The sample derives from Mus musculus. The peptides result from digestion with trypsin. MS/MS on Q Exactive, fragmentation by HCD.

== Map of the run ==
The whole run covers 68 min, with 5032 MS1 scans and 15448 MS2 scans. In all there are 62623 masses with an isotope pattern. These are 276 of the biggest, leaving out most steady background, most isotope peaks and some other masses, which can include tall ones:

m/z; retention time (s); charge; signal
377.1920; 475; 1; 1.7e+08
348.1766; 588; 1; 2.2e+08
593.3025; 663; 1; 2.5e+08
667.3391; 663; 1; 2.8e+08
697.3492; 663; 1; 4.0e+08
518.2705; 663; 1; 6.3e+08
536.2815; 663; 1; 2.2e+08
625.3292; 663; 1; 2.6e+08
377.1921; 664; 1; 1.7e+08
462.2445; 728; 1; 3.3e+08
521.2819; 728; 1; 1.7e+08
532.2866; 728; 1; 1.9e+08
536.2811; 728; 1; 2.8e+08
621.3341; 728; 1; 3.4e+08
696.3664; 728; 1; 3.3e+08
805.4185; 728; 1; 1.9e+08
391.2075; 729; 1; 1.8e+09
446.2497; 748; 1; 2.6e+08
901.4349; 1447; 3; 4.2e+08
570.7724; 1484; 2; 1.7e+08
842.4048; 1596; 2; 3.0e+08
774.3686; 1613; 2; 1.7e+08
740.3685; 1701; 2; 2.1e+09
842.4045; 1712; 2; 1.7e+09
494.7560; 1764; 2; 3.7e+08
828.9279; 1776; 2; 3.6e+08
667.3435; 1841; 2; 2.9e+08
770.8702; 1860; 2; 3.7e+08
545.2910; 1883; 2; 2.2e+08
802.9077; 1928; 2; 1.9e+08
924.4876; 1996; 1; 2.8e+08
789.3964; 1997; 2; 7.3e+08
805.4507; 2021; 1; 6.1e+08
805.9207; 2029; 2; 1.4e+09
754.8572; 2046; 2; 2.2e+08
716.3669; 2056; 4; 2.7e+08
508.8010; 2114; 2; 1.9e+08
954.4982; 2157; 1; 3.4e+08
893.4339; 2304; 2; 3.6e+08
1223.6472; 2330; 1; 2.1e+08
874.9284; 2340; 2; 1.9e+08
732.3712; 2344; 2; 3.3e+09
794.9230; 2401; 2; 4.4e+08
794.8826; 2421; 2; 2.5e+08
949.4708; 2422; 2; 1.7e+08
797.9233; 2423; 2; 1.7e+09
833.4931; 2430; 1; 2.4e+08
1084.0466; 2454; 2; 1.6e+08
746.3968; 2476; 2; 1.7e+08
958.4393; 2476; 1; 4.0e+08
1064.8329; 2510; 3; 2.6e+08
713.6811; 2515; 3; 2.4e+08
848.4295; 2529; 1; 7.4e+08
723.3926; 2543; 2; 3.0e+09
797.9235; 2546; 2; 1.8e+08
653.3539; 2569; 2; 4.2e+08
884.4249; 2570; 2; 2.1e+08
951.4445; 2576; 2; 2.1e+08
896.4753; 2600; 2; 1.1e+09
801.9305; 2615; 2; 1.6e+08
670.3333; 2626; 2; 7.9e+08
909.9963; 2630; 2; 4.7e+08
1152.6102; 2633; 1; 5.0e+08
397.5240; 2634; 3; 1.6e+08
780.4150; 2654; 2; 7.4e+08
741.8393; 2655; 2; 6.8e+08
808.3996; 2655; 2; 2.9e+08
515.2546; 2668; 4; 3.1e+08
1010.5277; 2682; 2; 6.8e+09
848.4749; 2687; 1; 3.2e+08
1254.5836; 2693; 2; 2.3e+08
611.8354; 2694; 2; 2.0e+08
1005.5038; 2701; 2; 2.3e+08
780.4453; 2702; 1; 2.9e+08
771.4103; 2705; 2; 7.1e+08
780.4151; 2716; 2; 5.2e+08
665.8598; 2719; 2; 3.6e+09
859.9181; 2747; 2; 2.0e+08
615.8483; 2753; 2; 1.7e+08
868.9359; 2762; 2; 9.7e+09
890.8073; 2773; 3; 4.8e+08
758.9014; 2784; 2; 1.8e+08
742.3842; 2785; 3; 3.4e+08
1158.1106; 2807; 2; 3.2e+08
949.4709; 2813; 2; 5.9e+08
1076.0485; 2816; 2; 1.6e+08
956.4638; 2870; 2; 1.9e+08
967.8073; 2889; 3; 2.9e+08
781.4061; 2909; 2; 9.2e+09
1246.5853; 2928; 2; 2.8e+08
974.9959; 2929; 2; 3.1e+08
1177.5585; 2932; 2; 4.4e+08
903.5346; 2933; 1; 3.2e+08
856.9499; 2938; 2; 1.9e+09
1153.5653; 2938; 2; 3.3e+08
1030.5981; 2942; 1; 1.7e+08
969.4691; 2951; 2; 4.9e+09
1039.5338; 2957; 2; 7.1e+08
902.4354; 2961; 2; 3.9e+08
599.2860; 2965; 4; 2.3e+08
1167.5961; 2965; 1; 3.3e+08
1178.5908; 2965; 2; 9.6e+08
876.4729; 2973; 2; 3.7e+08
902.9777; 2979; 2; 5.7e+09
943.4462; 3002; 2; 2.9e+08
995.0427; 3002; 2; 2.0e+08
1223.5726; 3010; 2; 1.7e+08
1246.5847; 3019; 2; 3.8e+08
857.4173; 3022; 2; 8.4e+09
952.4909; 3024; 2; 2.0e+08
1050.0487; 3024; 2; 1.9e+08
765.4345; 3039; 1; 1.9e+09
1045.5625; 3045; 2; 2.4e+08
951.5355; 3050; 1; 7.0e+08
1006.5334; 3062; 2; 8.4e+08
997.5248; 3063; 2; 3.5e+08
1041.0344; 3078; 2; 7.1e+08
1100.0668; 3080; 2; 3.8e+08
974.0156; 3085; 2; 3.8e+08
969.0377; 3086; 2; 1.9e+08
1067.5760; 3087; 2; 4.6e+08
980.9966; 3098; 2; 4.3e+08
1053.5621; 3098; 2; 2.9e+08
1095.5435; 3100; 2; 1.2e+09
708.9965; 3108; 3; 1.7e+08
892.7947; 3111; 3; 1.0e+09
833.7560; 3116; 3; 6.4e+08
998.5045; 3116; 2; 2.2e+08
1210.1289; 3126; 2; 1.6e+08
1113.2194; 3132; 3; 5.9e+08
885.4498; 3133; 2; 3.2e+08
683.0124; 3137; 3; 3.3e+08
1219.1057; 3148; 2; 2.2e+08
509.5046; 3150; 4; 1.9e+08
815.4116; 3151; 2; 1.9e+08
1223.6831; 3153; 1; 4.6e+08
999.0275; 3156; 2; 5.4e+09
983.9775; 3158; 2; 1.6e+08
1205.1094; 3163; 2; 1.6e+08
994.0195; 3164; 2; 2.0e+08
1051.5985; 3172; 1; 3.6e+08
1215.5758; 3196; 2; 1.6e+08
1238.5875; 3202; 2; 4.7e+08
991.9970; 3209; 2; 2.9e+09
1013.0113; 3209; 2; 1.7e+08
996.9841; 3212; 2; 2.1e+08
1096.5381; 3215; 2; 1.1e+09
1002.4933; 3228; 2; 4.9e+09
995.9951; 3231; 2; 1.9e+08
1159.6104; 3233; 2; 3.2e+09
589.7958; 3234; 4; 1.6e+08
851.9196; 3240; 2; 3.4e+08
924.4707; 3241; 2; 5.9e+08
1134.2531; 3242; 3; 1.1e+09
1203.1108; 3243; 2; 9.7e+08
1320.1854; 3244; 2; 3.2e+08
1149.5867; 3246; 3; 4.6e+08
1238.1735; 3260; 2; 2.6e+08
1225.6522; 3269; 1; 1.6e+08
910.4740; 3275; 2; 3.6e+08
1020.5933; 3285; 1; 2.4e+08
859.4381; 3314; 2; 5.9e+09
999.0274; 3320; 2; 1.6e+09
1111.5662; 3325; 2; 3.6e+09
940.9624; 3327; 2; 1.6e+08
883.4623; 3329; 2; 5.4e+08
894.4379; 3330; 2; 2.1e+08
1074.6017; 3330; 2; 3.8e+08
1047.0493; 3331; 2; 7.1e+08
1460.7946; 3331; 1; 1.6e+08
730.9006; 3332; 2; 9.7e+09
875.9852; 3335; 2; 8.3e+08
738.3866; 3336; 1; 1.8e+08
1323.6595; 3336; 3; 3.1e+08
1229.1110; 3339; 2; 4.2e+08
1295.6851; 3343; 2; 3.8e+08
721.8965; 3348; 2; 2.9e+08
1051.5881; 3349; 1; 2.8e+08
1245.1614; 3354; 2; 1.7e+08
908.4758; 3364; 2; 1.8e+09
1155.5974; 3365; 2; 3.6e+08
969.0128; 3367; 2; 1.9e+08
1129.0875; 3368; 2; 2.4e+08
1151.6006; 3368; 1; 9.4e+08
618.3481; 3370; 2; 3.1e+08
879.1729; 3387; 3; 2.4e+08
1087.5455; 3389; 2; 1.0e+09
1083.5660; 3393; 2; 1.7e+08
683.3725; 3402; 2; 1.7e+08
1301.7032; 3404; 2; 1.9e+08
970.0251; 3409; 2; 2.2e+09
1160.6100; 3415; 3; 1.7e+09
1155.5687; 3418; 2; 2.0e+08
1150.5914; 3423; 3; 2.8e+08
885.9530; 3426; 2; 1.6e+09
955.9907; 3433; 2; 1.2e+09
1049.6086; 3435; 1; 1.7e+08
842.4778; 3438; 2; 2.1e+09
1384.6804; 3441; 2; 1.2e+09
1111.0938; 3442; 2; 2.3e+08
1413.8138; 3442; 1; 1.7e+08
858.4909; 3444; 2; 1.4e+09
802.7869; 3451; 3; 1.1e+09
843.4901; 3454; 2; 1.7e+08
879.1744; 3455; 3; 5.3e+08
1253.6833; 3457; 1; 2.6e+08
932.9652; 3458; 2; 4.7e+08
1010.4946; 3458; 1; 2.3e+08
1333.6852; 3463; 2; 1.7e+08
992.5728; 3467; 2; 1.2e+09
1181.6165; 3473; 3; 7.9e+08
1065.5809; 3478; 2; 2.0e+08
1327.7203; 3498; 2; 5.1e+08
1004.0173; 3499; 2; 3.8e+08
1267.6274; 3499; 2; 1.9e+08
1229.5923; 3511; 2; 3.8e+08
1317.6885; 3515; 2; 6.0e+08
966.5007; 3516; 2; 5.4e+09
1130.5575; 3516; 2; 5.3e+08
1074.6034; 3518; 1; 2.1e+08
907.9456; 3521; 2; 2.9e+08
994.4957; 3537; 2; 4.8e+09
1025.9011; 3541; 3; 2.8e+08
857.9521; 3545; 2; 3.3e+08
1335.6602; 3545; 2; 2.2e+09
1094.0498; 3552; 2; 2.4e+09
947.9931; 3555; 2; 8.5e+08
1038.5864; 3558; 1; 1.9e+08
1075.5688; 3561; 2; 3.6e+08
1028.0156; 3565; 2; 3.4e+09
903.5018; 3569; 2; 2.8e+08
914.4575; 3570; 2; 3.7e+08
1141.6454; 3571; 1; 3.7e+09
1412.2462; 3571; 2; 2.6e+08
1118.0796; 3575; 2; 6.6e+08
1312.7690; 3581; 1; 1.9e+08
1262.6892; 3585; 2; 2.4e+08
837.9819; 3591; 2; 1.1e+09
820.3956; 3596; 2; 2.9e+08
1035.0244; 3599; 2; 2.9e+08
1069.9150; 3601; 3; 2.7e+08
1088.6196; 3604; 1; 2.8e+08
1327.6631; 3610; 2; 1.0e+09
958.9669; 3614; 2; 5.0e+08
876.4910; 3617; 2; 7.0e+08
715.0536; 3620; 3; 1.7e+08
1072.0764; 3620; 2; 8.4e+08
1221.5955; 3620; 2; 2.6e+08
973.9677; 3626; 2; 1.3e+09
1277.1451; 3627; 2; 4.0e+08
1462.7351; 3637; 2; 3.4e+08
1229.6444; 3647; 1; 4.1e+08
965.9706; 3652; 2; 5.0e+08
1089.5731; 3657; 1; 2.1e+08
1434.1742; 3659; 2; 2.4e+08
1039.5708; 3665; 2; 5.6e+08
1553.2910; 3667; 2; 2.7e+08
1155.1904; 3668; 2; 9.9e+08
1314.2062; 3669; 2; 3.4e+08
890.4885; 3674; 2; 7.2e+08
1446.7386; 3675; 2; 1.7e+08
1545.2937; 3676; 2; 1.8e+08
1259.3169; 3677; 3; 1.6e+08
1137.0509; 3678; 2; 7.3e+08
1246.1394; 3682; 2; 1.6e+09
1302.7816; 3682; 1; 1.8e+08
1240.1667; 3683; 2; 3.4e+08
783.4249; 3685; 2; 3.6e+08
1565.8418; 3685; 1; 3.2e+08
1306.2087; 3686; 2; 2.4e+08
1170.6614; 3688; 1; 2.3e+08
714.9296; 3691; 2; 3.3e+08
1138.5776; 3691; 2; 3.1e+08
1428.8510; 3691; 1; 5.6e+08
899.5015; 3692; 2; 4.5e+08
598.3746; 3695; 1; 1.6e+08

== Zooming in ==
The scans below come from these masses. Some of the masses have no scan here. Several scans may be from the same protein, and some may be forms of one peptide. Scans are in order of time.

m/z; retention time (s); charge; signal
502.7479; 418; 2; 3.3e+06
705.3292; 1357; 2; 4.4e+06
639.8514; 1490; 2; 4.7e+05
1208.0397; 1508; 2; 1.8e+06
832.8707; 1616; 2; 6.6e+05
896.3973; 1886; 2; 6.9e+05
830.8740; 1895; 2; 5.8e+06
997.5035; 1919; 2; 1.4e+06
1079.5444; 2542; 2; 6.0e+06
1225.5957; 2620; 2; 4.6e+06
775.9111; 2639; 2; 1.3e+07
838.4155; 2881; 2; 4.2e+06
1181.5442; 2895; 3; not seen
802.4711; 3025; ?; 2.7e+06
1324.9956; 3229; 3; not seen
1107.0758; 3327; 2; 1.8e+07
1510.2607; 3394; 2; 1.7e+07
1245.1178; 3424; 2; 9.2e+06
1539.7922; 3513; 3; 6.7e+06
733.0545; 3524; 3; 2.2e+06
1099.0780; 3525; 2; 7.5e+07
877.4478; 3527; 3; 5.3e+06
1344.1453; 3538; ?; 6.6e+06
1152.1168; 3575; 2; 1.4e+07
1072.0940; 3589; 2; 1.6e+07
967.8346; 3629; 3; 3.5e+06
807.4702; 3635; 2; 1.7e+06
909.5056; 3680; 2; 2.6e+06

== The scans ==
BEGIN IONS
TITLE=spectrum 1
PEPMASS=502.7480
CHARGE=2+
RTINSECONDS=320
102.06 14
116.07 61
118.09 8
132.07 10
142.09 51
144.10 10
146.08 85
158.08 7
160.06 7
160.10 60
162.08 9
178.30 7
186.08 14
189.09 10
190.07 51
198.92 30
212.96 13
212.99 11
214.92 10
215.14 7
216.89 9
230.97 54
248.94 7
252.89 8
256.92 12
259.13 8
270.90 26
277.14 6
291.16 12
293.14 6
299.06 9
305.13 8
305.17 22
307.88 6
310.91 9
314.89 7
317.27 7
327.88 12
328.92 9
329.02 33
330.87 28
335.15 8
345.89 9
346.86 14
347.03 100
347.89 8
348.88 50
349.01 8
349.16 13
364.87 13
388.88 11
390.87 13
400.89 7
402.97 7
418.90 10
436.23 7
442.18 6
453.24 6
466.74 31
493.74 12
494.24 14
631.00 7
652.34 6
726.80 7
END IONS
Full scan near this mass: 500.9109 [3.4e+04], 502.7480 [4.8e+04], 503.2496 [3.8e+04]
Fragment assignments: none made
Peptide matches: unassigned

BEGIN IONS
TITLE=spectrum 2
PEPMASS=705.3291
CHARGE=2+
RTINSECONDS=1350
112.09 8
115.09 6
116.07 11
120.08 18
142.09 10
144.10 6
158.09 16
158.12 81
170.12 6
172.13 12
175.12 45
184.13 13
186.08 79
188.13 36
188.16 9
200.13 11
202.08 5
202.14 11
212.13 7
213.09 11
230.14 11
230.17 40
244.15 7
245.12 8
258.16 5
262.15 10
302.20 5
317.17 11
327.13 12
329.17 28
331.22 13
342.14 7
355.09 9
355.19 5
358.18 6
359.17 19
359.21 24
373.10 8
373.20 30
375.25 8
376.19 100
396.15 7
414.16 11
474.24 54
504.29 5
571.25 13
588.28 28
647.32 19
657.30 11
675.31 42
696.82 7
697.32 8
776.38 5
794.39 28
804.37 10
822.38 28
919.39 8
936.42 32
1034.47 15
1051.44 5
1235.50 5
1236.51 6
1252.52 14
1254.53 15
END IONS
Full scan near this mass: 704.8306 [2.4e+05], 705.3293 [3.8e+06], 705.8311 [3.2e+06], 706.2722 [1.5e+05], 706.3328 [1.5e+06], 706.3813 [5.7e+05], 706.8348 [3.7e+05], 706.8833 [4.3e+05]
Fragment assignments:
ion	m/z
immonium R-NH3	112.09
immonium F	120.08
y1-NH3	158.09
y1	175.12
internal-NS	202.08
internal-PD	213.09
cleaved tag	230.17
y2-NH3	245.12
y2	262.15
internal-PDN	327.13
a1	331.22
y3-H2O	358.18
y3-NH3	359.17
b1	359.21
y3	376.19
internal-PDNS	414.16
b2	474.24
b3	588.28
a4	647.32
b4-H2O	657.30
b4	675.31
p-NH3²⁺	696.82
p-NH3²⁺ isotope	697.32
a5	794.39
b5-H2O	804.37
b5	822.38
y8-NH3	919.39
y8	936.42
b7	1034.47
y9	1051.44
Peptide matches: {"[+229.1629]-EDNSFPDNSR": "high"}
From: Microtubule-associated protein (Map4, A0A0G2JFH2)

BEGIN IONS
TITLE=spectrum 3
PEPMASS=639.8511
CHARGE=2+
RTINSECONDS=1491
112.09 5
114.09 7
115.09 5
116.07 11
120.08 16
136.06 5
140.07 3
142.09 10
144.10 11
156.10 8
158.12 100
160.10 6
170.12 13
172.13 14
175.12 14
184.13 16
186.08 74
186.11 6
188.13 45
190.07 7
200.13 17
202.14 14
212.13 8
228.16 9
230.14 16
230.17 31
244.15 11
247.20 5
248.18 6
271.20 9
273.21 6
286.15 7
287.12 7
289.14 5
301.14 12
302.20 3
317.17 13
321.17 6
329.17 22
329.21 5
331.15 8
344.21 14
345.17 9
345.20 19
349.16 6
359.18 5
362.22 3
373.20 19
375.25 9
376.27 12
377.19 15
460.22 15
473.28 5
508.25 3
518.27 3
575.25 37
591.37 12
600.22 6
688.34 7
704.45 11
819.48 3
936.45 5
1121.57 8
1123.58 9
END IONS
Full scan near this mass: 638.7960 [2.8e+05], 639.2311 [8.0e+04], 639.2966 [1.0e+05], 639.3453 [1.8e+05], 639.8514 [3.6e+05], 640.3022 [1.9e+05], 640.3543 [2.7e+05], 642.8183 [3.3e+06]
Fragment assignments:
ion	m/z
cleaved tag	230.17
y4-NH3²⁺	344.21
b1	345.20
y1	376.27
b2	460.22
b3	575.25
y3	591.37
b4	688.34
y4	704.45
y5	819.48
Peptide matches: {"[+229.1629]-DDDISQK[+229.1629]": "fairly high"}
From: Holocytochrome c-type synthase (Hccs, P53702)

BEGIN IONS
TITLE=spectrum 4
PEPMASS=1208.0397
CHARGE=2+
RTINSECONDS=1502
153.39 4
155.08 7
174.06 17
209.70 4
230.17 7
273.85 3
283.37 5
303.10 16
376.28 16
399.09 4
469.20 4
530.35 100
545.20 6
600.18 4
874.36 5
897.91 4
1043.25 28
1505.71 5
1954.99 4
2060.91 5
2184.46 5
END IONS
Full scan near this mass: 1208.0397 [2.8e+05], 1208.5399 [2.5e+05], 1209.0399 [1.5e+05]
Fragment assignments:
ion	m/z
internal-PG	155.08
b1	174.06
cleaved tag	230.17
b2	303.10
y1	376.28
y3	530.35
b5	545.20
Peptide matches: {"[+42.0106]-MEANGSPGTSGSANDSQHDPGK[+229.1629]": "low"}
From: RNA-binding protein Musashi homolog 2 (Msi2, Q920Q6), if the peptide is right

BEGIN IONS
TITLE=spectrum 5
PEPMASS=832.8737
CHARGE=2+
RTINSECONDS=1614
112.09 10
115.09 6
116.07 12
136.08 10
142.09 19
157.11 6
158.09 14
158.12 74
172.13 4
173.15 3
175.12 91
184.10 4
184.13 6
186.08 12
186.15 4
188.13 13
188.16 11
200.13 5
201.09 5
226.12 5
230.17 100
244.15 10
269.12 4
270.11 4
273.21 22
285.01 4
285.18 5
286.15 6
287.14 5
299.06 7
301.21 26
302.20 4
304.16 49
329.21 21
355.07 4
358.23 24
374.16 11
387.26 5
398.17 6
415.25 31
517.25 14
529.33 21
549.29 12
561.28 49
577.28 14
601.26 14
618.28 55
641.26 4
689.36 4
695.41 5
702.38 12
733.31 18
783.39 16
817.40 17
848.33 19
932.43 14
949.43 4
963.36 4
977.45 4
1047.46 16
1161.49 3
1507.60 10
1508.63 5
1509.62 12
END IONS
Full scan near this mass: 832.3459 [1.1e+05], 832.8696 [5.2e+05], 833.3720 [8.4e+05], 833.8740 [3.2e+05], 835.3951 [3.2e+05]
Fragment assignments:
ion	m/z
immonium R-NH3	112.09
y1-H2O	157.11
y1-NH3	158.09
y1	175.12
internal-AE	201.09
cleaved tag	230.17
a1	273.21
y2-H2O	286.15
y2-NH3	287.14
b1	301.21
y2	304.16
b2	358.23
a3	387.26
b3	415.25
y5-NH3	601.26
y5	618.28
b5	702.38
y6	733.31
b6	817.40
y7	848.33
b7	932.43
y8	963.36
b8	1047.46
Peptide matches: {"[+229.1629]-AGGPW[+3.9949]DDDNAEER": "fairly high"}
From: Microtubule-associated protein (Map4, A0A0G2JFH2)

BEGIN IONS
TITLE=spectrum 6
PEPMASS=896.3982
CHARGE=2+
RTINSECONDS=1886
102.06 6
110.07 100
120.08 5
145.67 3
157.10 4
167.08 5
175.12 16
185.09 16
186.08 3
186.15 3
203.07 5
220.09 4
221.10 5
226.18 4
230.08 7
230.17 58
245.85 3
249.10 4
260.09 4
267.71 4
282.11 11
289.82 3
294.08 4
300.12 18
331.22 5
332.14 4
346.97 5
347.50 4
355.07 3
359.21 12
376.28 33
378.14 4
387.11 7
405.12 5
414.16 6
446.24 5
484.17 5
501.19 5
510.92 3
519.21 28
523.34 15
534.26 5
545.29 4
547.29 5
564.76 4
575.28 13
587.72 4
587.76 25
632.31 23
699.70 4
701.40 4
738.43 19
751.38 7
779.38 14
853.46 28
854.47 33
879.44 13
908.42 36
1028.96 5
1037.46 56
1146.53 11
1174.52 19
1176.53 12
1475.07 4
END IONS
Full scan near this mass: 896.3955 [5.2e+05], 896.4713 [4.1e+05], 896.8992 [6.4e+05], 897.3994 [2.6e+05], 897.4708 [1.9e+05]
Fragment assignments:
ion	m/z
immonium E	102.06
immonium H	110.07
immonium F	120.08
internal-PS-CO	157.10
internal-PS-H2O	167.08
internal-PS	185.09
y2-NH3	203.07
y2	220.09
internal-DN	230.08
cleaved tag	230.17
internal-PSD-H2O	282.11
internal-PSD	300.12
a1	331.22
b1	359.21
y4-NH3	405.12
internal-PSDN	414.16
b2	446.24
y5-H2O	501.19
y5	519.21
a3	547.29
b3	575.28
b8²⁺	587.76
b4	632.31
a5	751.38
b5	779.38
b6	908.42
b7	1037.46
a8	1146.53
b8	1174.52
Peptide matches: {"[+229.1629]-ESEGFEEHVPSDNS": "high"}
From: Protein yippee-like 5 (Ypel5, P62700)

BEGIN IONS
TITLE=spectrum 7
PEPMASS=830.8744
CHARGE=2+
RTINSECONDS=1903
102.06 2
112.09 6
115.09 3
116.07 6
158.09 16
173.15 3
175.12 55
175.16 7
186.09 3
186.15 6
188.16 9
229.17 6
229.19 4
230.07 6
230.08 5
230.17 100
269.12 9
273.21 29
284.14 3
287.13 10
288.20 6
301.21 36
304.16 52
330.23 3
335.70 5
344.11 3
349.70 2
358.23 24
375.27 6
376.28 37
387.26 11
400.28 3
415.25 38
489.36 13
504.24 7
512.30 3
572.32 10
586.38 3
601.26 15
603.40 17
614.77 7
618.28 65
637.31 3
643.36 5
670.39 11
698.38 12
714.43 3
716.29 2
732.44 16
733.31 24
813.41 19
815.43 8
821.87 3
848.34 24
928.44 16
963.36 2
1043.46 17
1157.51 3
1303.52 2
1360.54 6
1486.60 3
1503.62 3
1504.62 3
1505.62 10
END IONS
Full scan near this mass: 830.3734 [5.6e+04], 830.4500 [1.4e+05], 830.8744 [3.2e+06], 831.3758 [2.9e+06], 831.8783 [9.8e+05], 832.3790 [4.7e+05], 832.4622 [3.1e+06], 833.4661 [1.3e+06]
Relative to scan 5, this peptide measures about 4.00 Da lighter. The peaks in common include that scan's b2, b3, y1, y2, y5, y6, y7 and y8. Moved by the same mass: that scan's b5 to 698.38, b6 to 813.41, b7 to 928.44, b8 to 1043.46.
Fragment assignments:
ion	m/z
immonium E	102.06
immonium R-NH3	112.09
y1-NH3	158.09
y1	175.12
internal-NA	186.09
internal-DN	230.08
cleaved tag	230.17
a1	273.21
internal-PW	284.14
y2-NH3	287.13
b1	301.21
y2	304.16
a2	330.23
b2	358.23
a3	387.26
b3	415.25
y4	504.24
b4	512.30
y5-NH3	601.26
y5	618.28
a5	670.39
b5	698.38
y6-NH3	716.29
y6	733.31
b6	813.41
p-H2O²⁺	821.87
y7	848.34
b7	928.44
y8	963.36
b8	1043.46
b9	1157.51
y11	1303.52
y12	1360.54
Peptide matches: {"[+229.1629]-AGGPWDDDNAEER": "high"}
From: Microtubule-associated protein (Map4, A0A0G2JFH2)

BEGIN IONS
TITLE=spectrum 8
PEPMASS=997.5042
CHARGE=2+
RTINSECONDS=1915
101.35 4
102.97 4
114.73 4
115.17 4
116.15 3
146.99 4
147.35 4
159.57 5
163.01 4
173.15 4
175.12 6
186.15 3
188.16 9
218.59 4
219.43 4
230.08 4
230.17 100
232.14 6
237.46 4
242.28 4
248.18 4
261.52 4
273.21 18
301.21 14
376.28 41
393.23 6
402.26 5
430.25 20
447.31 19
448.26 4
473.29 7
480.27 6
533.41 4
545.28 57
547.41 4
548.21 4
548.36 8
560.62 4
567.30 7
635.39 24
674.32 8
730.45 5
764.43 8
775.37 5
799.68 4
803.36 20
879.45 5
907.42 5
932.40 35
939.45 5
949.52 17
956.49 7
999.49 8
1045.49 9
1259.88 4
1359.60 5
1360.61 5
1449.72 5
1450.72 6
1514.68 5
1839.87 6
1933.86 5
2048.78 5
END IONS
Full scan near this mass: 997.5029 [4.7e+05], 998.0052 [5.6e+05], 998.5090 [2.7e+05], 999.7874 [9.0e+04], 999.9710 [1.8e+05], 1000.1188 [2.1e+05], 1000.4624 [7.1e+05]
Fragment assignments:
ion	m/z
cleaved tag	230.17
a1	273.21
b1	301.21
y1	376.28
a2	402.26
b2	430.25
y2	447.31
b3	545.28
y3	548.36
y4	635.39
b4	674.32
y5	764.43
b5	803.36
b6	932.40
y7	949.52
b7	1045.49
b10	1359.60
b10 isotope	1360.61
y11	1449.72
y11 isotope	1450.72
Peptide matches: {"[+229.1629]-AEDEEEINAESTAK[+229.1629]": "medium"}

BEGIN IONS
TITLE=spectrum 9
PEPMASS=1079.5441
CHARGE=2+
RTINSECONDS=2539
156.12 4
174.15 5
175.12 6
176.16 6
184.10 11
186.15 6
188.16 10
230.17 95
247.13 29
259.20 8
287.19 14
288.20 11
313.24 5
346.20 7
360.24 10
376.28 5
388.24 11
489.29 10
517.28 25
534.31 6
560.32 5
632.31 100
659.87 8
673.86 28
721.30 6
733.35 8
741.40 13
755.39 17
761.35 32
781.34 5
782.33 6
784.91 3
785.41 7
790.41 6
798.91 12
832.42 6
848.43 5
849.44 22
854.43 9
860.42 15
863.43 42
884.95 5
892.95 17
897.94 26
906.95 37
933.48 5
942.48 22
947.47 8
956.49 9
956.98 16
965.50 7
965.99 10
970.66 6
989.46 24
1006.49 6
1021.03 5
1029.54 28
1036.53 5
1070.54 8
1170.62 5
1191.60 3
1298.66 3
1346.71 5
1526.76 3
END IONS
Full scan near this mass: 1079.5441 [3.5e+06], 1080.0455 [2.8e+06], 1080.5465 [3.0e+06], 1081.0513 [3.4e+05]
Fragment assignments:
ion	m/z
cleaved tag	230.17
a1	259.20
b1	287.19
a2	360.24
y1	376.28
b2	388.24
a3	489.29
b3	517.28
b4	632.31
a5	733.35
b5	761.35
a6	832.42
b6	860.42
b7	989.46
p-H2O²⁺	1070.54
y8	1298.66
Peptide matches: {"[+229.1629]-GTEDEVEK[+100.0160]YSESVK[+229.1629]": "medium"}
From: Tropomyosin beta chain (Tpm2, P58774), if the peptide is right

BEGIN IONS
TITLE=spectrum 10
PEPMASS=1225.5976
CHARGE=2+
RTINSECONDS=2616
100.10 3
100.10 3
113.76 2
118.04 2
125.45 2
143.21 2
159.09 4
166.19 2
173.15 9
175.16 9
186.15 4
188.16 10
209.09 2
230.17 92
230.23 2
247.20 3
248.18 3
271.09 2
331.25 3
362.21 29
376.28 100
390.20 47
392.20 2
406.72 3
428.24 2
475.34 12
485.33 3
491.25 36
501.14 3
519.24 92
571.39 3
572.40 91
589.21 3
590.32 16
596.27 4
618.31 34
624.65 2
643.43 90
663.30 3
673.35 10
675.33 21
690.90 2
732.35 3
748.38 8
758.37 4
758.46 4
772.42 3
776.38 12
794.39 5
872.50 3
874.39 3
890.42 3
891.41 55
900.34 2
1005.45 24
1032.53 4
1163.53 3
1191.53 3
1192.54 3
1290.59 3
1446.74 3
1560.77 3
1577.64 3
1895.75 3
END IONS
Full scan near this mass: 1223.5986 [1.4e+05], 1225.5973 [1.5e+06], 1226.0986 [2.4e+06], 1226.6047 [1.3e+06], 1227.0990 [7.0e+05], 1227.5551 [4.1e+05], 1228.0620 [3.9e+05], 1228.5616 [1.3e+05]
Fragment assignments:
ion	m/z
immonium W	159.09
cleaved tag	230.17
a1	362.21
y1	376.28
b1	390.20
y2	475.34
a2	491.25
b2	519.24
y3	572.40
a3	590.32
b3	618.31
y4	643.43
b4	675.33
a5	748.38
b5-H2O	758.37
y5	758.46
b5	776.38
y6	872.50
b6	891.41
b7	1005.45
y7	1032.53
a8	1163.53
b8	1191.53
b8 isotope	1192.54
b9	1290.59
Peptide matches: {"[+229.1629]-C[+57.0215]EVGTN[+0.9840]NWVQC[+57.0215]NDAPVK[+229.1629]": "medium", "[+229.1629]-C[+57.0215]EVGTNN[+0.9840]WVQC[+57.0215]NDAPVK[+229.1629]": "very low"}
The peaks do not settle the modification site.
From: Myomesin 2 (Myom2, Q14BI5)

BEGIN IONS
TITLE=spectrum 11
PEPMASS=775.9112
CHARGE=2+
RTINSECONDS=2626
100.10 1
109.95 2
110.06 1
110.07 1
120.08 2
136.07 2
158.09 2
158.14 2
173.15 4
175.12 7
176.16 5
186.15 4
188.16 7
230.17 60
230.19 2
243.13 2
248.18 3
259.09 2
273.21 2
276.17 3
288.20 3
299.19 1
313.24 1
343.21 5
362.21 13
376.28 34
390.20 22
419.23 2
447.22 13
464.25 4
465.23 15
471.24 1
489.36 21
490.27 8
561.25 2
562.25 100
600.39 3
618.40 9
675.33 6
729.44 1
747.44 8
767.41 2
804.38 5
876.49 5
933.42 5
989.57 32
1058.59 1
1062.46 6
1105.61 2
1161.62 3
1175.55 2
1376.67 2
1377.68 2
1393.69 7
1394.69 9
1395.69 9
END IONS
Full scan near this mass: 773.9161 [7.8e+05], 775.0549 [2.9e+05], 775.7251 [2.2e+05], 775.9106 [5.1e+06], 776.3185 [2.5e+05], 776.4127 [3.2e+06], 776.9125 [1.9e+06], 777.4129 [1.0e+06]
Fragment assignments:
ion	m/z
cleaved tag	230.17
internal-LE	243.13
internal-EE	259.09
a1	362.21
y1	376.28
b1	390.20
a2	419.23
b2	447.22
y2	489.36
b3	562.25
y3-H2O	600.39
y3	618.40
b4	675.33
y4-H2O	729.44
y4	747.44
b5	804.38
y5	876.49
b6	933.42
y6	989.57
b7	1062.46
y8	1161.62
b8	1175.55
Peptide matches: {"[+229.1629]-C[+57.0215]GDLEEELK[+229.1629]": "high"}
From: Tropomyosin beta chain (Tpm2, P58774) (or a close relative)

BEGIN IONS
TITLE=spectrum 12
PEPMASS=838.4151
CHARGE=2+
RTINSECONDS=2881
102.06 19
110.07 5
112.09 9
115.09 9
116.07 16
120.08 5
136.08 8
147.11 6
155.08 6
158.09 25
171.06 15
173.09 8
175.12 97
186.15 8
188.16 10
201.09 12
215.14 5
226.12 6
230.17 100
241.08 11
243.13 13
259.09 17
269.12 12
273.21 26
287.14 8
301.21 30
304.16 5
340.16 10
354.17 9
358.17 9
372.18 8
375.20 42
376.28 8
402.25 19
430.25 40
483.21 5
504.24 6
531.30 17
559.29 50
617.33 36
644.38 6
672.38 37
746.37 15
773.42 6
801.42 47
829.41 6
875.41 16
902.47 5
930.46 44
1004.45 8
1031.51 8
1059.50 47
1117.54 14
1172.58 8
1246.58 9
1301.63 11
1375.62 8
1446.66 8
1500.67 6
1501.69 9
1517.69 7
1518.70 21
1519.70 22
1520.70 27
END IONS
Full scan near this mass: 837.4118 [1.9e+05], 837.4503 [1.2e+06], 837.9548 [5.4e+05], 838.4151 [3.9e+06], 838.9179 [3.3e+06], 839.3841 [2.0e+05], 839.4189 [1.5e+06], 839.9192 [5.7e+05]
Fragment assignments:
ion	m/z
immonium E	102.06
immonium R-NH3	112.09
y1-NH3	158.09
internal-EA-CO	173.09
y1	175.12
internal-EA	201.09
internal-EL-CO	215.14
cleaved tag	230.17
internal-EE-H2O	241.08
internal-EL	243.13
internal-EE	259.09
a1	273.21
y2-NH3	287.14
b1	301.21
y2	304.16
internal-EEL-H2O	354.17
y3-NH3	358.17
internal-EEL	372.18
y3	375.20
a2	402.25
b2	430.25
y4	504.24
a3	531.30
b3	559.29
y5	617.33
a4	644.38
b4	672.38
y6	746.37
a5	773.42
b5	801.42
p-H2O²⁺	829.41
y7	875.41
a6	902.47
b6	930.46
y8	1004.45
a7	1031.51
b7	1059.50
y9	1117.54
b8	1172.58
y10	1246.58
b9	1301.63
y11	1375.62
Peptide matches: {"[+229.1629]-AEELEEELEAER": "high"}
From: Myosin-7B (Myh7b, A2AQP0)

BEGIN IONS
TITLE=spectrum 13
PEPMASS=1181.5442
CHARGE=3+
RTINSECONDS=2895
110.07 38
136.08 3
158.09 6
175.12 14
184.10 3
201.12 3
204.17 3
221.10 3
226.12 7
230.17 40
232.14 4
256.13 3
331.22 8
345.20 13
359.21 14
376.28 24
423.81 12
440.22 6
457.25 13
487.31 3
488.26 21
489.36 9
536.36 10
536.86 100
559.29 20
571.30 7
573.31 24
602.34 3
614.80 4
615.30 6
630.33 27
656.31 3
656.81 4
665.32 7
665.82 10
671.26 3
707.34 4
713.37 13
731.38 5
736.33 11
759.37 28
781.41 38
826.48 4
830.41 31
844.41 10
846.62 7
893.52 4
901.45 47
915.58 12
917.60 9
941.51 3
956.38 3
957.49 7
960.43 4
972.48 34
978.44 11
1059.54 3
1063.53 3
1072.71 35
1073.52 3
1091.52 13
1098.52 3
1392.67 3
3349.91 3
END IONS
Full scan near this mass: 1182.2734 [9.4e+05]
Fragment assignments:
ion	m/z
immonium H	110.07
immonium Y	136.08
y1-NH3	158.09
y1	175.12
cleaved tag	230.17
y2	232.14
b1	345.20
y4-NH3	440.22
y4	457.25
y5	571.30
b3	573.31
a4	602.34
b9²⁺	614.80
b9²⁺ isotope	615.30
b4	630.33
b10-H2O²⁺	656.31
b10-H2O²⁺ isotope	656.81
b10²⁺	665.32
b10²⁺ isotope	665.82
y7	713.37
b5	731.38
y8	844.41
y9	957.49
b7-H2O	960.43
b7	978.44
a8	1063.53
b8-H2O	1073.52
b8	1091.52
y13	1392.67
Peptide matches: {"[+229.1629]-DLDGTC[+57.0215]SLHTTASTLDDDGNYTIMAANPQGR selected as M+3": "fairly high", "[+229.1629]-DLDGTC[+57.0215]SLHTTASTLDDDGN[+0.9840]YTIMAANPQGR selected as M+2": "very low"}
Deamidation and a 13C precursor both add about 1 Da.
From: Palladin (Palld, Q9ET54)

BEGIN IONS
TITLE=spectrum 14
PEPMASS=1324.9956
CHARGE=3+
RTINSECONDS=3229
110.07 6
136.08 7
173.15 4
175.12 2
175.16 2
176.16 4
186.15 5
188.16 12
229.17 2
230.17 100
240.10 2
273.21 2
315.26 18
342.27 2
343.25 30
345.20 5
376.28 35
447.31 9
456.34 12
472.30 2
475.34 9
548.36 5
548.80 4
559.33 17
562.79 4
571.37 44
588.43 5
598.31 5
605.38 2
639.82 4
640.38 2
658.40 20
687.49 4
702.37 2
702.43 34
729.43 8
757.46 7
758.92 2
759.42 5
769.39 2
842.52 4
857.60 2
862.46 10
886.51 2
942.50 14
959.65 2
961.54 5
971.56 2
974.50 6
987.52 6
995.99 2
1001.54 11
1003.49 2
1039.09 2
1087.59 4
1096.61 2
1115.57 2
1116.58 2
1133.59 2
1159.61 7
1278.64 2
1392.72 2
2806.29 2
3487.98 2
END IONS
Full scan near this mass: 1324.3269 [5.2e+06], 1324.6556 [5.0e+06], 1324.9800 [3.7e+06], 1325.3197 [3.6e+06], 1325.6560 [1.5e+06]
Fragment assignments:
ion	m/z
immonium Y	136.08
cleaved tag	230.17
a1	315.26
b1	343.25
y1	376.28
y2	447.31
b2	456.34
y3	548.36
b3	571.37
y4	605.38
b4-H2O	640.38
b4	658.40
y5	702.43
b5	757.46
y6	862.46
b6	886.51
y7	961.54
b7	1001.54
a8	1087.59
b8	1115.57
b8 isotope	1116.58
y9	1133.59
b9	1278.64
Peptide matches: {"[+229.1629]-ILDSVEDNYIVLNK[+229.1629]DDNEEC[+57.0215]GDVC[+57.0215]PGTAK[+229.1629] selected as M+3": "medium", "[+229.1629]-ILDSVEDNYIVLN[+0.9840]K[+229.1629]DDNEEC[+57.0215]GDVC[+57.0215]PGTAK[+229.1629] selected as M+2": "very low", "[+229.1629]-ILDSVEDNYIVLNK[+229.1629]DDN[+0.9840]EEC[+57.0215]GDVC[+57.0215]PGTAK[+229.1629] selected as M+2": "very low"}
Deamidation and a 13C precursor both add about 1 Da.
From: Insulin receptor (Insr, P15208)

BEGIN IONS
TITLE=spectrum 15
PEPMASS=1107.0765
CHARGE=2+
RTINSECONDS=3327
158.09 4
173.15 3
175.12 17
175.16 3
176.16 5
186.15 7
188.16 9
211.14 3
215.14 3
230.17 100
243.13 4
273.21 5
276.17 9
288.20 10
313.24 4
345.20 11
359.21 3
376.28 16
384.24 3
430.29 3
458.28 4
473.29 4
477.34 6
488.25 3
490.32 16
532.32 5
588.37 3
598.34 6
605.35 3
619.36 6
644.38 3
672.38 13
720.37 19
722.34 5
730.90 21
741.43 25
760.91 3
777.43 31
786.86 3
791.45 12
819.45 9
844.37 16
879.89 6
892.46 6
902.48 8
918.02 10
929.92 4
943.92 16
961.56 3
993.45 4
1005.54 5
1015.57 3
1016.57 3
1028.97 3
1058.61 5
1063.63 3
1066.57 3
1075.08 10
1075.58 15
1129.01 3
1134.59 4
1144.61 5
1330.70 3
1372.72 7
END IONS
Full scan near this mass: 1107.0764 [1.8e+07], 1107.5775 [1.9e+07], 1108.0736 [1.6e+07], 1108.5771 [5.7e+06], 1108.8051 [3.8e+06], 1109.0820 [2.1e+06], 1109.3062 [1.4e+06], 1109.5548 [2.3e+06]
Fragment assignments:
ion	m/z
cleaved tag	230.17
y1	376.28
y2-NH3	473.29
y2	490.32
y3	619.36
a3	644.38
b3	672.38
y5	777.43
a4	791.45
b4	819.45
y6	892.46
b5-CH4SO	902.48
y7	1005.54
b6-CH4SO	1015.57
b6-CH4SO isotope	1016.57
p-CH4SO²⁺	1075.08
p-CH4SO²⁺ isotope	1075.58
y8	1134.59
b7-CH4SO	1144.61
y10-CH4SO	1330.70
b9-CH4SO	1372.72
Peptide matches: {"[+229.1629]-VDK[+100.0160]FM[+15.9949]IELDGTENK[+229.1629]": "fairly high"}
From: Beta-enolase (Eno3, P21550)

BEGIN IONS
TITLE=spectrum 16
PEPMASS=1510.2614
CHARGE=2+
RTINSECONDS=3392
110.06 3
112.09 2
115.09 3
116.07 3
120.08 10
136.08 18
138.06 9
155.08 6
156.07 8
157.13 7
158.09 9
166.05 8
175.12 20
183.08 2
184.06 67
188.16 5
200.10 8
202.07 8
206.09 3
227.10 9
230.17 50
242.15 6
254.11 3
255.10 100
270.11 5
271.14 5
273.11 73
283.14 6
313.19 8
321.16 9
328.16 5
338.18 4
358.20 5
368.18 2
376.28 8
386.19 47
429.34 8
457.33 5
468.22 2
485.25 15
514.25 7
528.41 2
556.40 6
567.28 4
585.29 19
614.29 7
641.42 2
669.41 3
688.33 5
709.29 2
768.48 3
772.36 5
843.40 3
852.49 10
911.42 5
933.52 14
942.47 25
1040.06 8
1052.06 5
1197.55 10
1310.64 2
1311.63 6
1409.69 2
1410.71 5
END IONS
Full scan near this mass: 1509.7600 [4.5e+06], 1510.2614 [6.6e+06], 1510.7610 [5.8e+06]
Fragment assignments:
ion	m/z
immonium R-NH3	112.09
immonium F	120.08
immonium Y	136.08
y1-NH3	158.09
y1	175.12
cleaved tag	230.17
y2-NH3	321.16
y2	338.18
y3-NH3	468.22
y3	485.25
y4	614.29
y6	772.36
y7	843.40
y8	942.47
y11-CH4SO	1197.55
y12-CH4SO	1310.64
y12-CH4SO isotope	1311.63
Peptide matches: {"[+229.1629]-TAIQAAGYPDK[+100.0160]VVIGM[+15.9949]DVAASEFYR selected as M+2": "very low"}
From: Beta-enolase (Eno3, P21550), if the peptide is right

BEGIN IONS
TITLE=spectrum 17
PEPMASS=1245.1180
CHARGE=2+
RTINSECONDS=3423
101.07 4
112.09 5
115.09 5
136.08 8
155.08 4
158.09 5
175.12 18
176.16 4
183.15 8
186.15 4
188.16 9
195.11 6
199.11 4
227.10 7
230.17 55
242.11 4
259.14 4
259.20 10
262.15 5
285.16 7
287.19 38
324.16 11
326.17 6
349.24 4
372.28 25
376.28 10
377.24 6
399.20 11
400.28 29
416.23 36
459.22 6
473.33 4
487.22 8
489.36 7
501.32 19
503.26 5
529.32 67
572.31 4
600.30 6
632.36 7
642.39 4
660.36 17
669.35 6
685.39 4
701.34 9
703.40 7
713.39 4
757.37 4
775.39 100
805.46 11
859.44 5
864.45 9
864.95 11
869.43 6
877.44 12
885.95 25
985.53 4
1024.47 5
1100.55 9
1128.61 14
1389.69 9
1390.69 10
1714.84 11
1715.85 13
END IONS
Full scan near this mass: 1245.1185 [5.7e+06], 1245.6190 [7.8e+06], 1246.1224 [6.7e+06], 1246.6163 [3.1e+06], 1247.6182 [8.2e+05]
Fragment assignments:
ion	m/z
immonium R-NH3	112.09
immonium Y	136.08
internal-PG	155.08
y1-NH3	158.09
y1	175.12
internal-PP	195.11
internal-TP	199.11
internal-PE	227.10
cleaved tag	230.17
internal-PGS	242.11
a1	259.20
y2	262.15
b1	287.19
internal-PPE	324.16
internal-DPI	326.17
a2	372.28
y4-NH3	399.20
b2	400.28
y4	416.23
internal-PPEY	487.22
a3	501.32
b3	529.32
internal-PPEYI	600.30
a4	632.36
y6	642.39
b4	660.36
internal-PPEYIL	713.39
b5-H2O	757.37
b5	775.39
y7	805.46
b7	985.53
b8	1100.55
y10	1128.61
y12	1389.69
y12 isotope	1390.69
y15	1714.84
y15 isotope	1715.85
Peptide matches: {"[+229.1629]-GLEMDPIDC[+57.0215]TPPEYILPGSR": "high"}
From: Clustered mitochondria protein homolog (Cluh, Q5SW19)

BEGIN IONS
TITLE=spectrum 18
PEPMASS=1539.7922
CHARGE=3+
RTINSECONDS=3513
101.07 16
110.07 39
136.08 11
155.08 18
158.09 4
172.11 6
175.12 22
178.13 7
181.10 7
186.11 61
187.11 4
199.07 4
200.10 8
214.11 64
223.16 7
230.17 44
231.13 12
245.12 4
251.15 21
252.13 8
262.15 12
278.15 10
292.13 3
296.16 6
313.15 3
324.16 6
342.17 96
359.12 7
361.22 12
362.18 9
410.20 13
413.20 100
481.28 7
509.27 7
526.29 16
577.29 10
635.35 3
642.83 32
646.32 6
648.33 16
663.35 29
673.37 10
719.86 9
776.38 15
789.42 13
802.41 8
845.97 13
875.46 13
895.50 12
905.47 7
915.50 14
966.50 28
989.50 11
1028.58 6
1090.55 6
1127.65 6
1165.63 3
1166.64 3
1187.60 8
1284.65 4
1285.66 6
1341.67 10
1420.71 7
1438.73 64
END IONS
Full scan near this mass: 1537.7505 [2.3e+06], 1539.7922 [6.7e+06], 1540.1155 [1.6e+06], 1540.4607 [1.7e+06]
Fragment assignments:
ion	m/z
immonium Q	101.07
immonium H	110.07
immonium Y	136.08
y1-NH3	158.09
y3-H2O²⁺	172.11
y1	175.12
cleaved tag	230.17
y2-NH3	245.12
internal-PGP	252.13
y2	262.15
internal-PPT-H2O	278.15
internal-PPT	296.16
internal-PTN	313.15
internal-QDD	359.12
y3	361.22
internal-PPTN	410.20
internal-PPTNV	509.27
y5	577.29
y12²⁺	642.83
y6	648.33
y14²⁺	719.86
b11²⁺	789.42
b12²⁺	845.97
y8	875.46
b13²⁺	895.50
y9	989.50
y10	1090.55
y11	1187.60
y12	1284.65
y12 isotope	1285.66
y13	1341.67
y14-H2O	1420.71
y14	1438.73
Peptide matches: {"[+229.1629]-LQAIHLEGEK[+100.0160]EIVIYQDDLEGDVQIPGPPTNVQASEVSR selected as M+1": "low"}
From: Myomesin 2 (Myom2, Q14BI5), if the peptide is right

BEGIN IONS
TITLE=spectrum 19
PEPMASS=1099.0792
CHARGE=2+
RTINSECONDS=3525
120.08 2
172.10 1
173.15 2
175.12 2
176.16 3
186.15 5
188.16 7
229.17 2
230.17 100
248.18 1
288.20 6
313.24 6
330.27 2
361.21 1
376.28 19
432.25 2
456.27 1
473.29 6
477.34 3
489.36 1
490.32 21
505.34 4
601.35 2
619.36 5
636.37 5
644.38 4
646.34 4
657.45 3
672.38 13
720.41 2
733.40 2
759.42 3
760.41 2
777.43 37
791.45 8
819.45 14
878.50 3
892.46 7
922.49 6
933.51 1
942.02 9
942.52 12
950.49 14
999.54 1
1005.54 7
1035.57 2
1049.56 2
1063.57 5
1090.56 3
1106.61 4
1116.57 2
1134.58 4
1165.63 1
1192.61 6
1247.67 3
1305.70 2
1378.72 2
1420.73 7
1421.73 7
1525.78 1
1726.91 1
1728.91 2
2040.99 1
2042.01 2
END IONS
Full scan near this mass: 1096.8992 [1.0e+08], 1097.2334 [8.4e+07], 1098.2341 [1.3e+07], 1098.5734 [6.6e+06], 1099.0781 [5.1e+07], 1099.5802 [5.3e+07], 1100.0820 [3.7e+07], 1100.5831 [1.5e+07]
Relative to scan 15, this peptide measures about 15.99 Da lighter. The peaks in common include that scan's b4, y1, y2, y3, y5, y6, y7 and y8.
Fragment assignments:
ion	m/z
immonium F	120.08
cleaved tag	230.17
y1	376.28
y2-NH3	473.29
y2	490.32
y3-H2O	601.35
y3	619.36
a3	644.38
b3	672.38
y4	720.41
y5-H2O	759.42
y5-NH3	760.41
y5	777.43
a4	791.45
b4	819.45
y6	892.46
a5	922.49
b5	950.49
y7	1005.54
a6	1035.57
b6	1063.57
p-NH3²⁺	1090.56
y8-H2O	1116.57
y8	1134.58
b7	1192.61
y9	1247.67
b8	1305.70
y10	1378.72
b9	1420.73
b9 isotope	1421.73
y11	1525.78
Peptide matches: {"[+229.1629]-VDK[+100.0160]FMIELDGTENK[+229.1629]": "fairly high"}
From: Beta-enolase (Eno3, P21550)

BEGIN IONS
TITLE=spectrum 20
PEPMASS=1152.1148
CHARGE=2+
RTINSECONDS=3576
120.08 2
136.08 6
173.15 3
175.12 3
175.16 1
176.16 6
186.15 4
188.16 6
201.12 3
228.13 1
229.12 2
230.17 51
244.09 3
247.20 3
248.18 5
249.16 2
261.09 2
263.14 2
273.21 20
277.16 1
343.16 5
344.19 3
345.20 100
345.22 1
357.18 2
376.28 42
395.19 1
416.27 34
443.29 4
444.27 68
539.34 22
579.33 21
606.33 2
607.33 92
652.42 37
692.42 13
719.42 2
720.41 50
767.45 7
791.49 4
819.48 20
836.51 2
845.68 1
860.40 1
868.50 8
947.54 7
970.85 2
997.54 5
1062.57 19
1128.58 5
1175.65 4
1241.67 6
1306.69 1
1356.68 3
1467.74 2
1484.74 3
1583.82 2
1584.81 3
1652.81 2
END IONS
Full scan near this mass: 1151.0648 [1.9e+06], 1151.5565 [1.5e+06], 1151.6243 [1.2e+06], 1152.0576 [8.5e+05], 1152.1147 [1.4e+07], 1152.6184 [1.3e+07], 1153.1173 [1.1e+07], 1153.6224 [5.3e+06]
Fragment assignments:
ion	m/z
immonium Y	136.08
internal-DL-CO	201.12
internal-VQ	228.13
internal-DL	229.12
cleaved tag	230.17
internal-QD	244.09
internal-YI-CO	249.16
internal-ME	261.09
internal-VY	263.14
internal-YI	277.16
internal-VQD	343.16
b1	345.20
internal-QDL	357.18
y1	376.28
a2	416.27
b2	444.27
y2	539.34
a3	579.33
b3	607.33
y3	652.42
a4	692.42
b4	720.41
y4	767.45
a5	791.49
b5	819.48
y5	868.50
b6	947.54
y6	997.54
b7	1062.57
y7	1128.58
b8	1175.65
y8	1241.67
b9	1306.69
y9	1356.68
y10-NH3	1467.74
y10	1484.74
y11	1583.82
y11 isotope	1584.81
Peptide matches: {"[+229.1629]-DVYIVQDLMETDLYK[+229.1629]": "high"}
From: Mitogen-activated protein kinase 1 (Mapk1, P63085) (or a close relative)

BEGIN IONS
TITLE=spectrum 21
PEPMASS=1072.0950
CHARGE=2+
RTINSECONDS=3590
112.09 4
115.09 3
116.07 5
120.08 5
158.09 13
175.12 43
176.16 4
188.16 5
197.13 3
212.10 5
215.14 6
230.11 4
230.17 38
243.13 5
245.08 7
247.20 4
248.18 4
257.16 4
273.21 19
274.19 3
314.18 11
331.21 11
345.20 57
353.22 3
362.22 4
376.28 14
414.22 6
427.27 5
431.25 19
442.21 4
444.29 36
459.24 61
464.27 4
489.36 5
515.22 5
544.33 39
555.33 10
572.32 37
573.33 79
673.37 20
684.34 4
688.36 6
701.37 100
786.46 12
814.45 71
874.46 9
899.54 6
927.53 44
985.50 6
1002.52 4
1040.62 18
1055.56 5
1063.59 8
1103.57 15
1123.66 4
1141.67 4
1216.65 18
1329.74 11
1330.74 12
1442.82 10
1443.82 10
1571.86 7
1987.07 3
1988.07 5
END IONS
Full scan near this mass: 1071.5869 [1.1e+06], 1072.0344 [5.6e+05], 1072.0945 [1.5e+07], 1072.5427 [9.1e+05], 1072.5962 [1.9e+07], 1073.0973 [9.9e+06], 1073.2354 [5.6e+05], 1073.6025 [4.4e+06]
Fragment assignments:
ion	m/z
immonium R-NH3	112.09
y1-NH3	158.09
y1	175.12
internal-LT-H2O	197.13
internal-TQ-H2O	212.10
internal-LT	215.14
internal-TQ	230.11
cleaved tag	230.17
internal-LE	243.13
internal-DE	245.08
y2-NH3	257.16
y2	274.19
y3-NH3	314.18
y3	331.21
b1	345.20
y4-NH3	427.27
a2	431.25
b2-NH3	442.21
y4	444.29
b2	459.24
a3	544.33
y5-H2O	555.33
b3	572.32
y5	573.33
a4	673.37
b4-NH3	684.34
y6	688.36
b4	701.37
a5	786.46
b5	814.45
y8	874.46
a6	899.54
b6	927.53
y9-NH3	985.50
y9	1002.52
b7	1040.62
p-NH3²⁺	1063.59
y10	1103.57
b8-H2O	1123.66
b8	1141.67
y11	1216.65
y12	1329.74
y12 isotope	1330.74
y13	1442.82
y13 isotope	1443.82
y14	1571.86
Peptide matches: {"[+229.1629]-DNLELILTQSVDEIGVR": "high"}
From: Large ribosomal subunit protein bL9m (Mrpl9, Q99N94)

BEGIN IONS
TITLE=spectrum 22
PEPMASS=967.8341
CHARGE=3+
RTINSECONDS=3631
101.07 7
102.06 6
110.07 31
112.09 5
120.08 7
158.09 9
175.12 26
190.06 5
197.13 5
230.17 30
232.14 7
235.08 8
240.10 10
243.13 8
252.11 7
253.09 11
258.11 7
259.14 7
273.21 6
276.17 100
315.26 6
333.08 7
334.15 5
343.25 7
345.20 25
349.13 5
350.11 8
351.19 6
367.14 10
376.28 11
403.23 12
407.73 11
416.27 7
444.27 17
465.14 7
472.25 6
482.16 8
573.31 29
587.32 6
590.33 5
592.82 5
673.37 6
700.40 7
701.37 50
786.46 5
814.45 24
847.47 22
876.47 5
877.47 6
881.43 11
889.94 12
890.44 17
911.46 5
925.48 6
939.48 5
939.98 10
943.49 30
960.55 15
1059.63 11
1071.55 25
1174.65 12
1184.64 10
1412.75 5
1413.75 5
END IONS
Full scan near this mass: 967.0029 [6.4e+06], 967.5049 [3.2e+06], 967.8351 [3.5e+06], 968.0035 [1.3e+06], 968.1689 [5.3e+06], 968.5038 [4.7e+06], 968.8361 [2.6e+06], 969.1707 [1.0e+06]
Fragment assignments:
ion	m/z
immonium Q	101.07
immonium E	102.06
immonium H	110.07
immonium R-NH3	112.09
immonium F	120.08
y1-NH3	158.09
y1	175.12
cleaved tag	230.17
internal-EQ-H2O	240.10
internal-LE	243.13
internal-NH	252.11
internal-HD	253.09
internal-EQ	258.11
y2-NH3	259.14
y2	276.17
b1	345.20
internal-DNH	367.14
a2	416.27
b2	444.27
internal-DNHD	482.16
b3	573.31
y5-CH4SO	587.32
a4	673.37
y6-CH4SO	700.40
b4	701.37
a5	786.46
b5	814.45
y7-CH4SO	847.47
b13-NH3²⁺	881.43
b13²⁺	889.94
b13²⁺ isotope	890.44
y7	911.46
b6-H2O	925.48
b14²⁺	939.48
b14²⁺ isotope	939.98
b6	943.49
y8-CH4SO	960.55
b7	1071.55
y10-CH4SO	1174.65
b8	1184.64
b10	1412.75
b10 isotope	1413.75
Peptide matches: {"[+229.1629]-DVEQLEQLIDNHDVIFLLM[+15.9949]DTR": "high"}
From: Ubiquitin-like modifier-activating enzyme ATG7 (Atg7, Q9D906)

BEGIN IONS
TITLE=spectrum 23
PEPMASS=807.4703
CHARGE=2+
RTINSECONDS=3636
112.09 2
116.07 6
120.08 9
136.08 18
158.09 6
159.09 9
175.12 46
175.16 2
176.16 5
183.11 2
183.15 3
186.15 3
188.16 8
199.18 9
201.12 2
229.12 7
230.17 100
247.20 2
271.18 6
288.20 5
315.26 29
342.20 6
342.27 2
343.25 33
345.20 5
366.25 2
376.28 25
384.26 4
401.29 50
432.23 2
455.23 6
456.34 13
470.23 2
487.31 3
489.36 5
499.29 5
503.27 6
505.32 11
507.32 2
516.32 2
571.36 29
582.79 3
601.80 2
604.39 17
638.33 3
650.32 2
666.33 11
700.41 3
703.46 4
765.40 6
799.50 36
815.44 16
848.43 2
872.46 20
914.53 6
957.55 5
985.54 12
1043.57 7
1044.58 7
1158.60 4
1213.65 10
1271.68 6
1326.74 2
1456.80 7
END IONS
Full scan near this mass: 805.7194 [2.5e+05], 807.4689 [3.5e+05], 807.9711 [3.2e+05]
Fragment assignments:
ion	m/z
immonium R-NH3	112.09
y1-NH3	158.09
y1	175.12
internal-LD-CO	201.12
internal-LD	229.12
cleaved tag	230.17
y2-NH3	271.18
y2	288.20
a1	315.26
internal-LLD	342.20
b1	343.25
y3-NH3	384.26
y3	401.29
b2	456.34
y4-NH3	499.29
y4	516.32
b3	571.36
b4	700.41
y7	799.50
b5	815.44
b6	872.46
y8	914.53
a7	957.55
b7	985.54
y9	1043.57
y9 isotope	1044.58
y10	1158.60
b9	1213.65
y11	1271.68
b10	1326.74
Peptide matches: {"[+229.1629]-ILDEDGLLDLIR": "high"}
From: Replication factor C subunit 1 (Rfc1, P35601)

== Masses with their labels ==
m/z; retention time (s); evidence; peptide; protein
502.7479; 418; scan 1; no label; -
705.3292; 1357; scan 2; [+229.1629]-EDNSFPDNSR; Map4
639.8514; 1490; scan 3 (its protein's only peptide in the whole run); [+229.1629]-DDDISQK[+229.1629]; Hccs (rests on one peptide)
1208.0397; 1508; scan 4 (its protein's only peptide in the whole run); [+42.0106]-MEANGSPGTSGSANDSQHDPGK[+229.1629] (uncertain); Msi2, if the peptide is right (rests on one peptide)
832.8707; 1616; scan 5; [+229.1629]-AGGPW[+3.9949]DDDNAEER; Map4
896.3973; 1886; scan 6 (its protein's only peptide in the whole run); [+229.1629]-ESEGFEEHVPSDNS; Ypel5 (rests on one peptide)
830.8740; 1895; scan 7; [+229.1629]-AGGPWDDDNAEER; Map4
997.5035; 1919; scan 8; [+229.1629]-AEDEEEINAESTAK[+229.1629] (uncertain); -
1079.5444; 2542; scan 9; [+229.1629]-GTEDEVEK[+100.0160]YSESVK[+229.1629] (uncertain); Tpm2, if the peptide is right
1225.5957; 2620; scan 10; [+229.1629]-C[+57.0215]EVGTN[+0.9840]NWVQC[+57.0215]NDAPVK[+229.1629] (site uncertain); Myom2
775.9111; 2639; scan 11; [+229.1629]-C[+57.0215]GDLEEELK[+229.1629]; Tpm2 (or a close relative)
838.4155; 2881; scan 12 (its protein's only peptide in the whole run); [+229.1629]-AEELEEELEAER; Myh7b (rests on one peptide)
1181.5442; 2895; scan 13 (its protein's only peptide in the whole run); [+229.1629]-DLDGTC[+57.0215]SLHTTASTLDDDGNYTIMAANPQGR selected as M+3; Palld (rests on one peptide)
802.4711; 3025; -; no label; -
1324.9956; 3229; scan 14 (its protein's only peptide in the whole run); [+229.1629]-ILDSVEDNYIVLNK[+229.1629]DDNEEC[+57.0215]GDVC[+57.0215]PGTAK[+229.1629] selected as M+3 (uncertain); Insr (rests on one peptide)
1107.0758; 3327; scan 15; [+229.1629]-VDK[+100.0160]FM[+15.9949]IELDGTENK[+229.1629]; Eno3
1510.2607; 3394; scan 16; [+229.1629]-TAIQAAGYPDK[+100.0160]VVIGM[+15.9949]DVAASEFYR selected as M+2 (only a guess); Eno3, if the peptide is right
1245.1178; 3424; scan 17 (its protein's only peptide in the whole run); [+229.1629]-GLEMDPIDC[+57.0215]TPPEYILPGSR; Cluh (rests on one peptide)
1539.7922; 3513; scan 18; [+229.1629]-LQAIHLEGEK[+100.0160]EIVIYQDDLEGDVQIPGPPTNVQASEVSR selected as M+1 (only a guess); Myom2, if the peptide is right
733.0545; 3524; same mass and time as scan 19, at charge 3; [+229.1629]-VDK[+100.0160]FMIELDGTENK[+229.1629]; Eno3
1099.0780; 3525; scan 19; [+229.1629]-VDK[+100.0160]FMIELDGTENK[+229.1629]; Eno3
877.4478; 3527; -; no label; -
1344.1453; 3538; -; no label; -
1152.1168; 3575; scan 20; [+229.1629]-DVYIVQDLMETDLYK[+229.1629]; Mapk1 (or a close relative)
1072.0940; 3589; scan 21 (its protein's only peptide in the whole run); [+229.1629]-DNLELILTQSVDEIGVR; Mrpl9 (rests on one peptide)
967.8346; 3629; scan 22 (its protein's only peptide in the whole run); [+229.1629]-DVEQLEQLIDNHDVIFLLM[+15.9949]DTR; Atg7 (rests on one peptide)
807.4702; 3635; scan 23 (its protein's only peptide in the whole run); [+229.1629]-ILDEDGLLDLIR; Rfc1 (rests on one peptide)
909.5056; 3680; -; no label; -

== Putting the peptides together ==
- Scans 2, 5 and 7: 2 peptides of Microtubule-associated protein (Map4, A0A0G2JFH2). These scans cover residues 150-162 and 772-781 of its 1441 residues.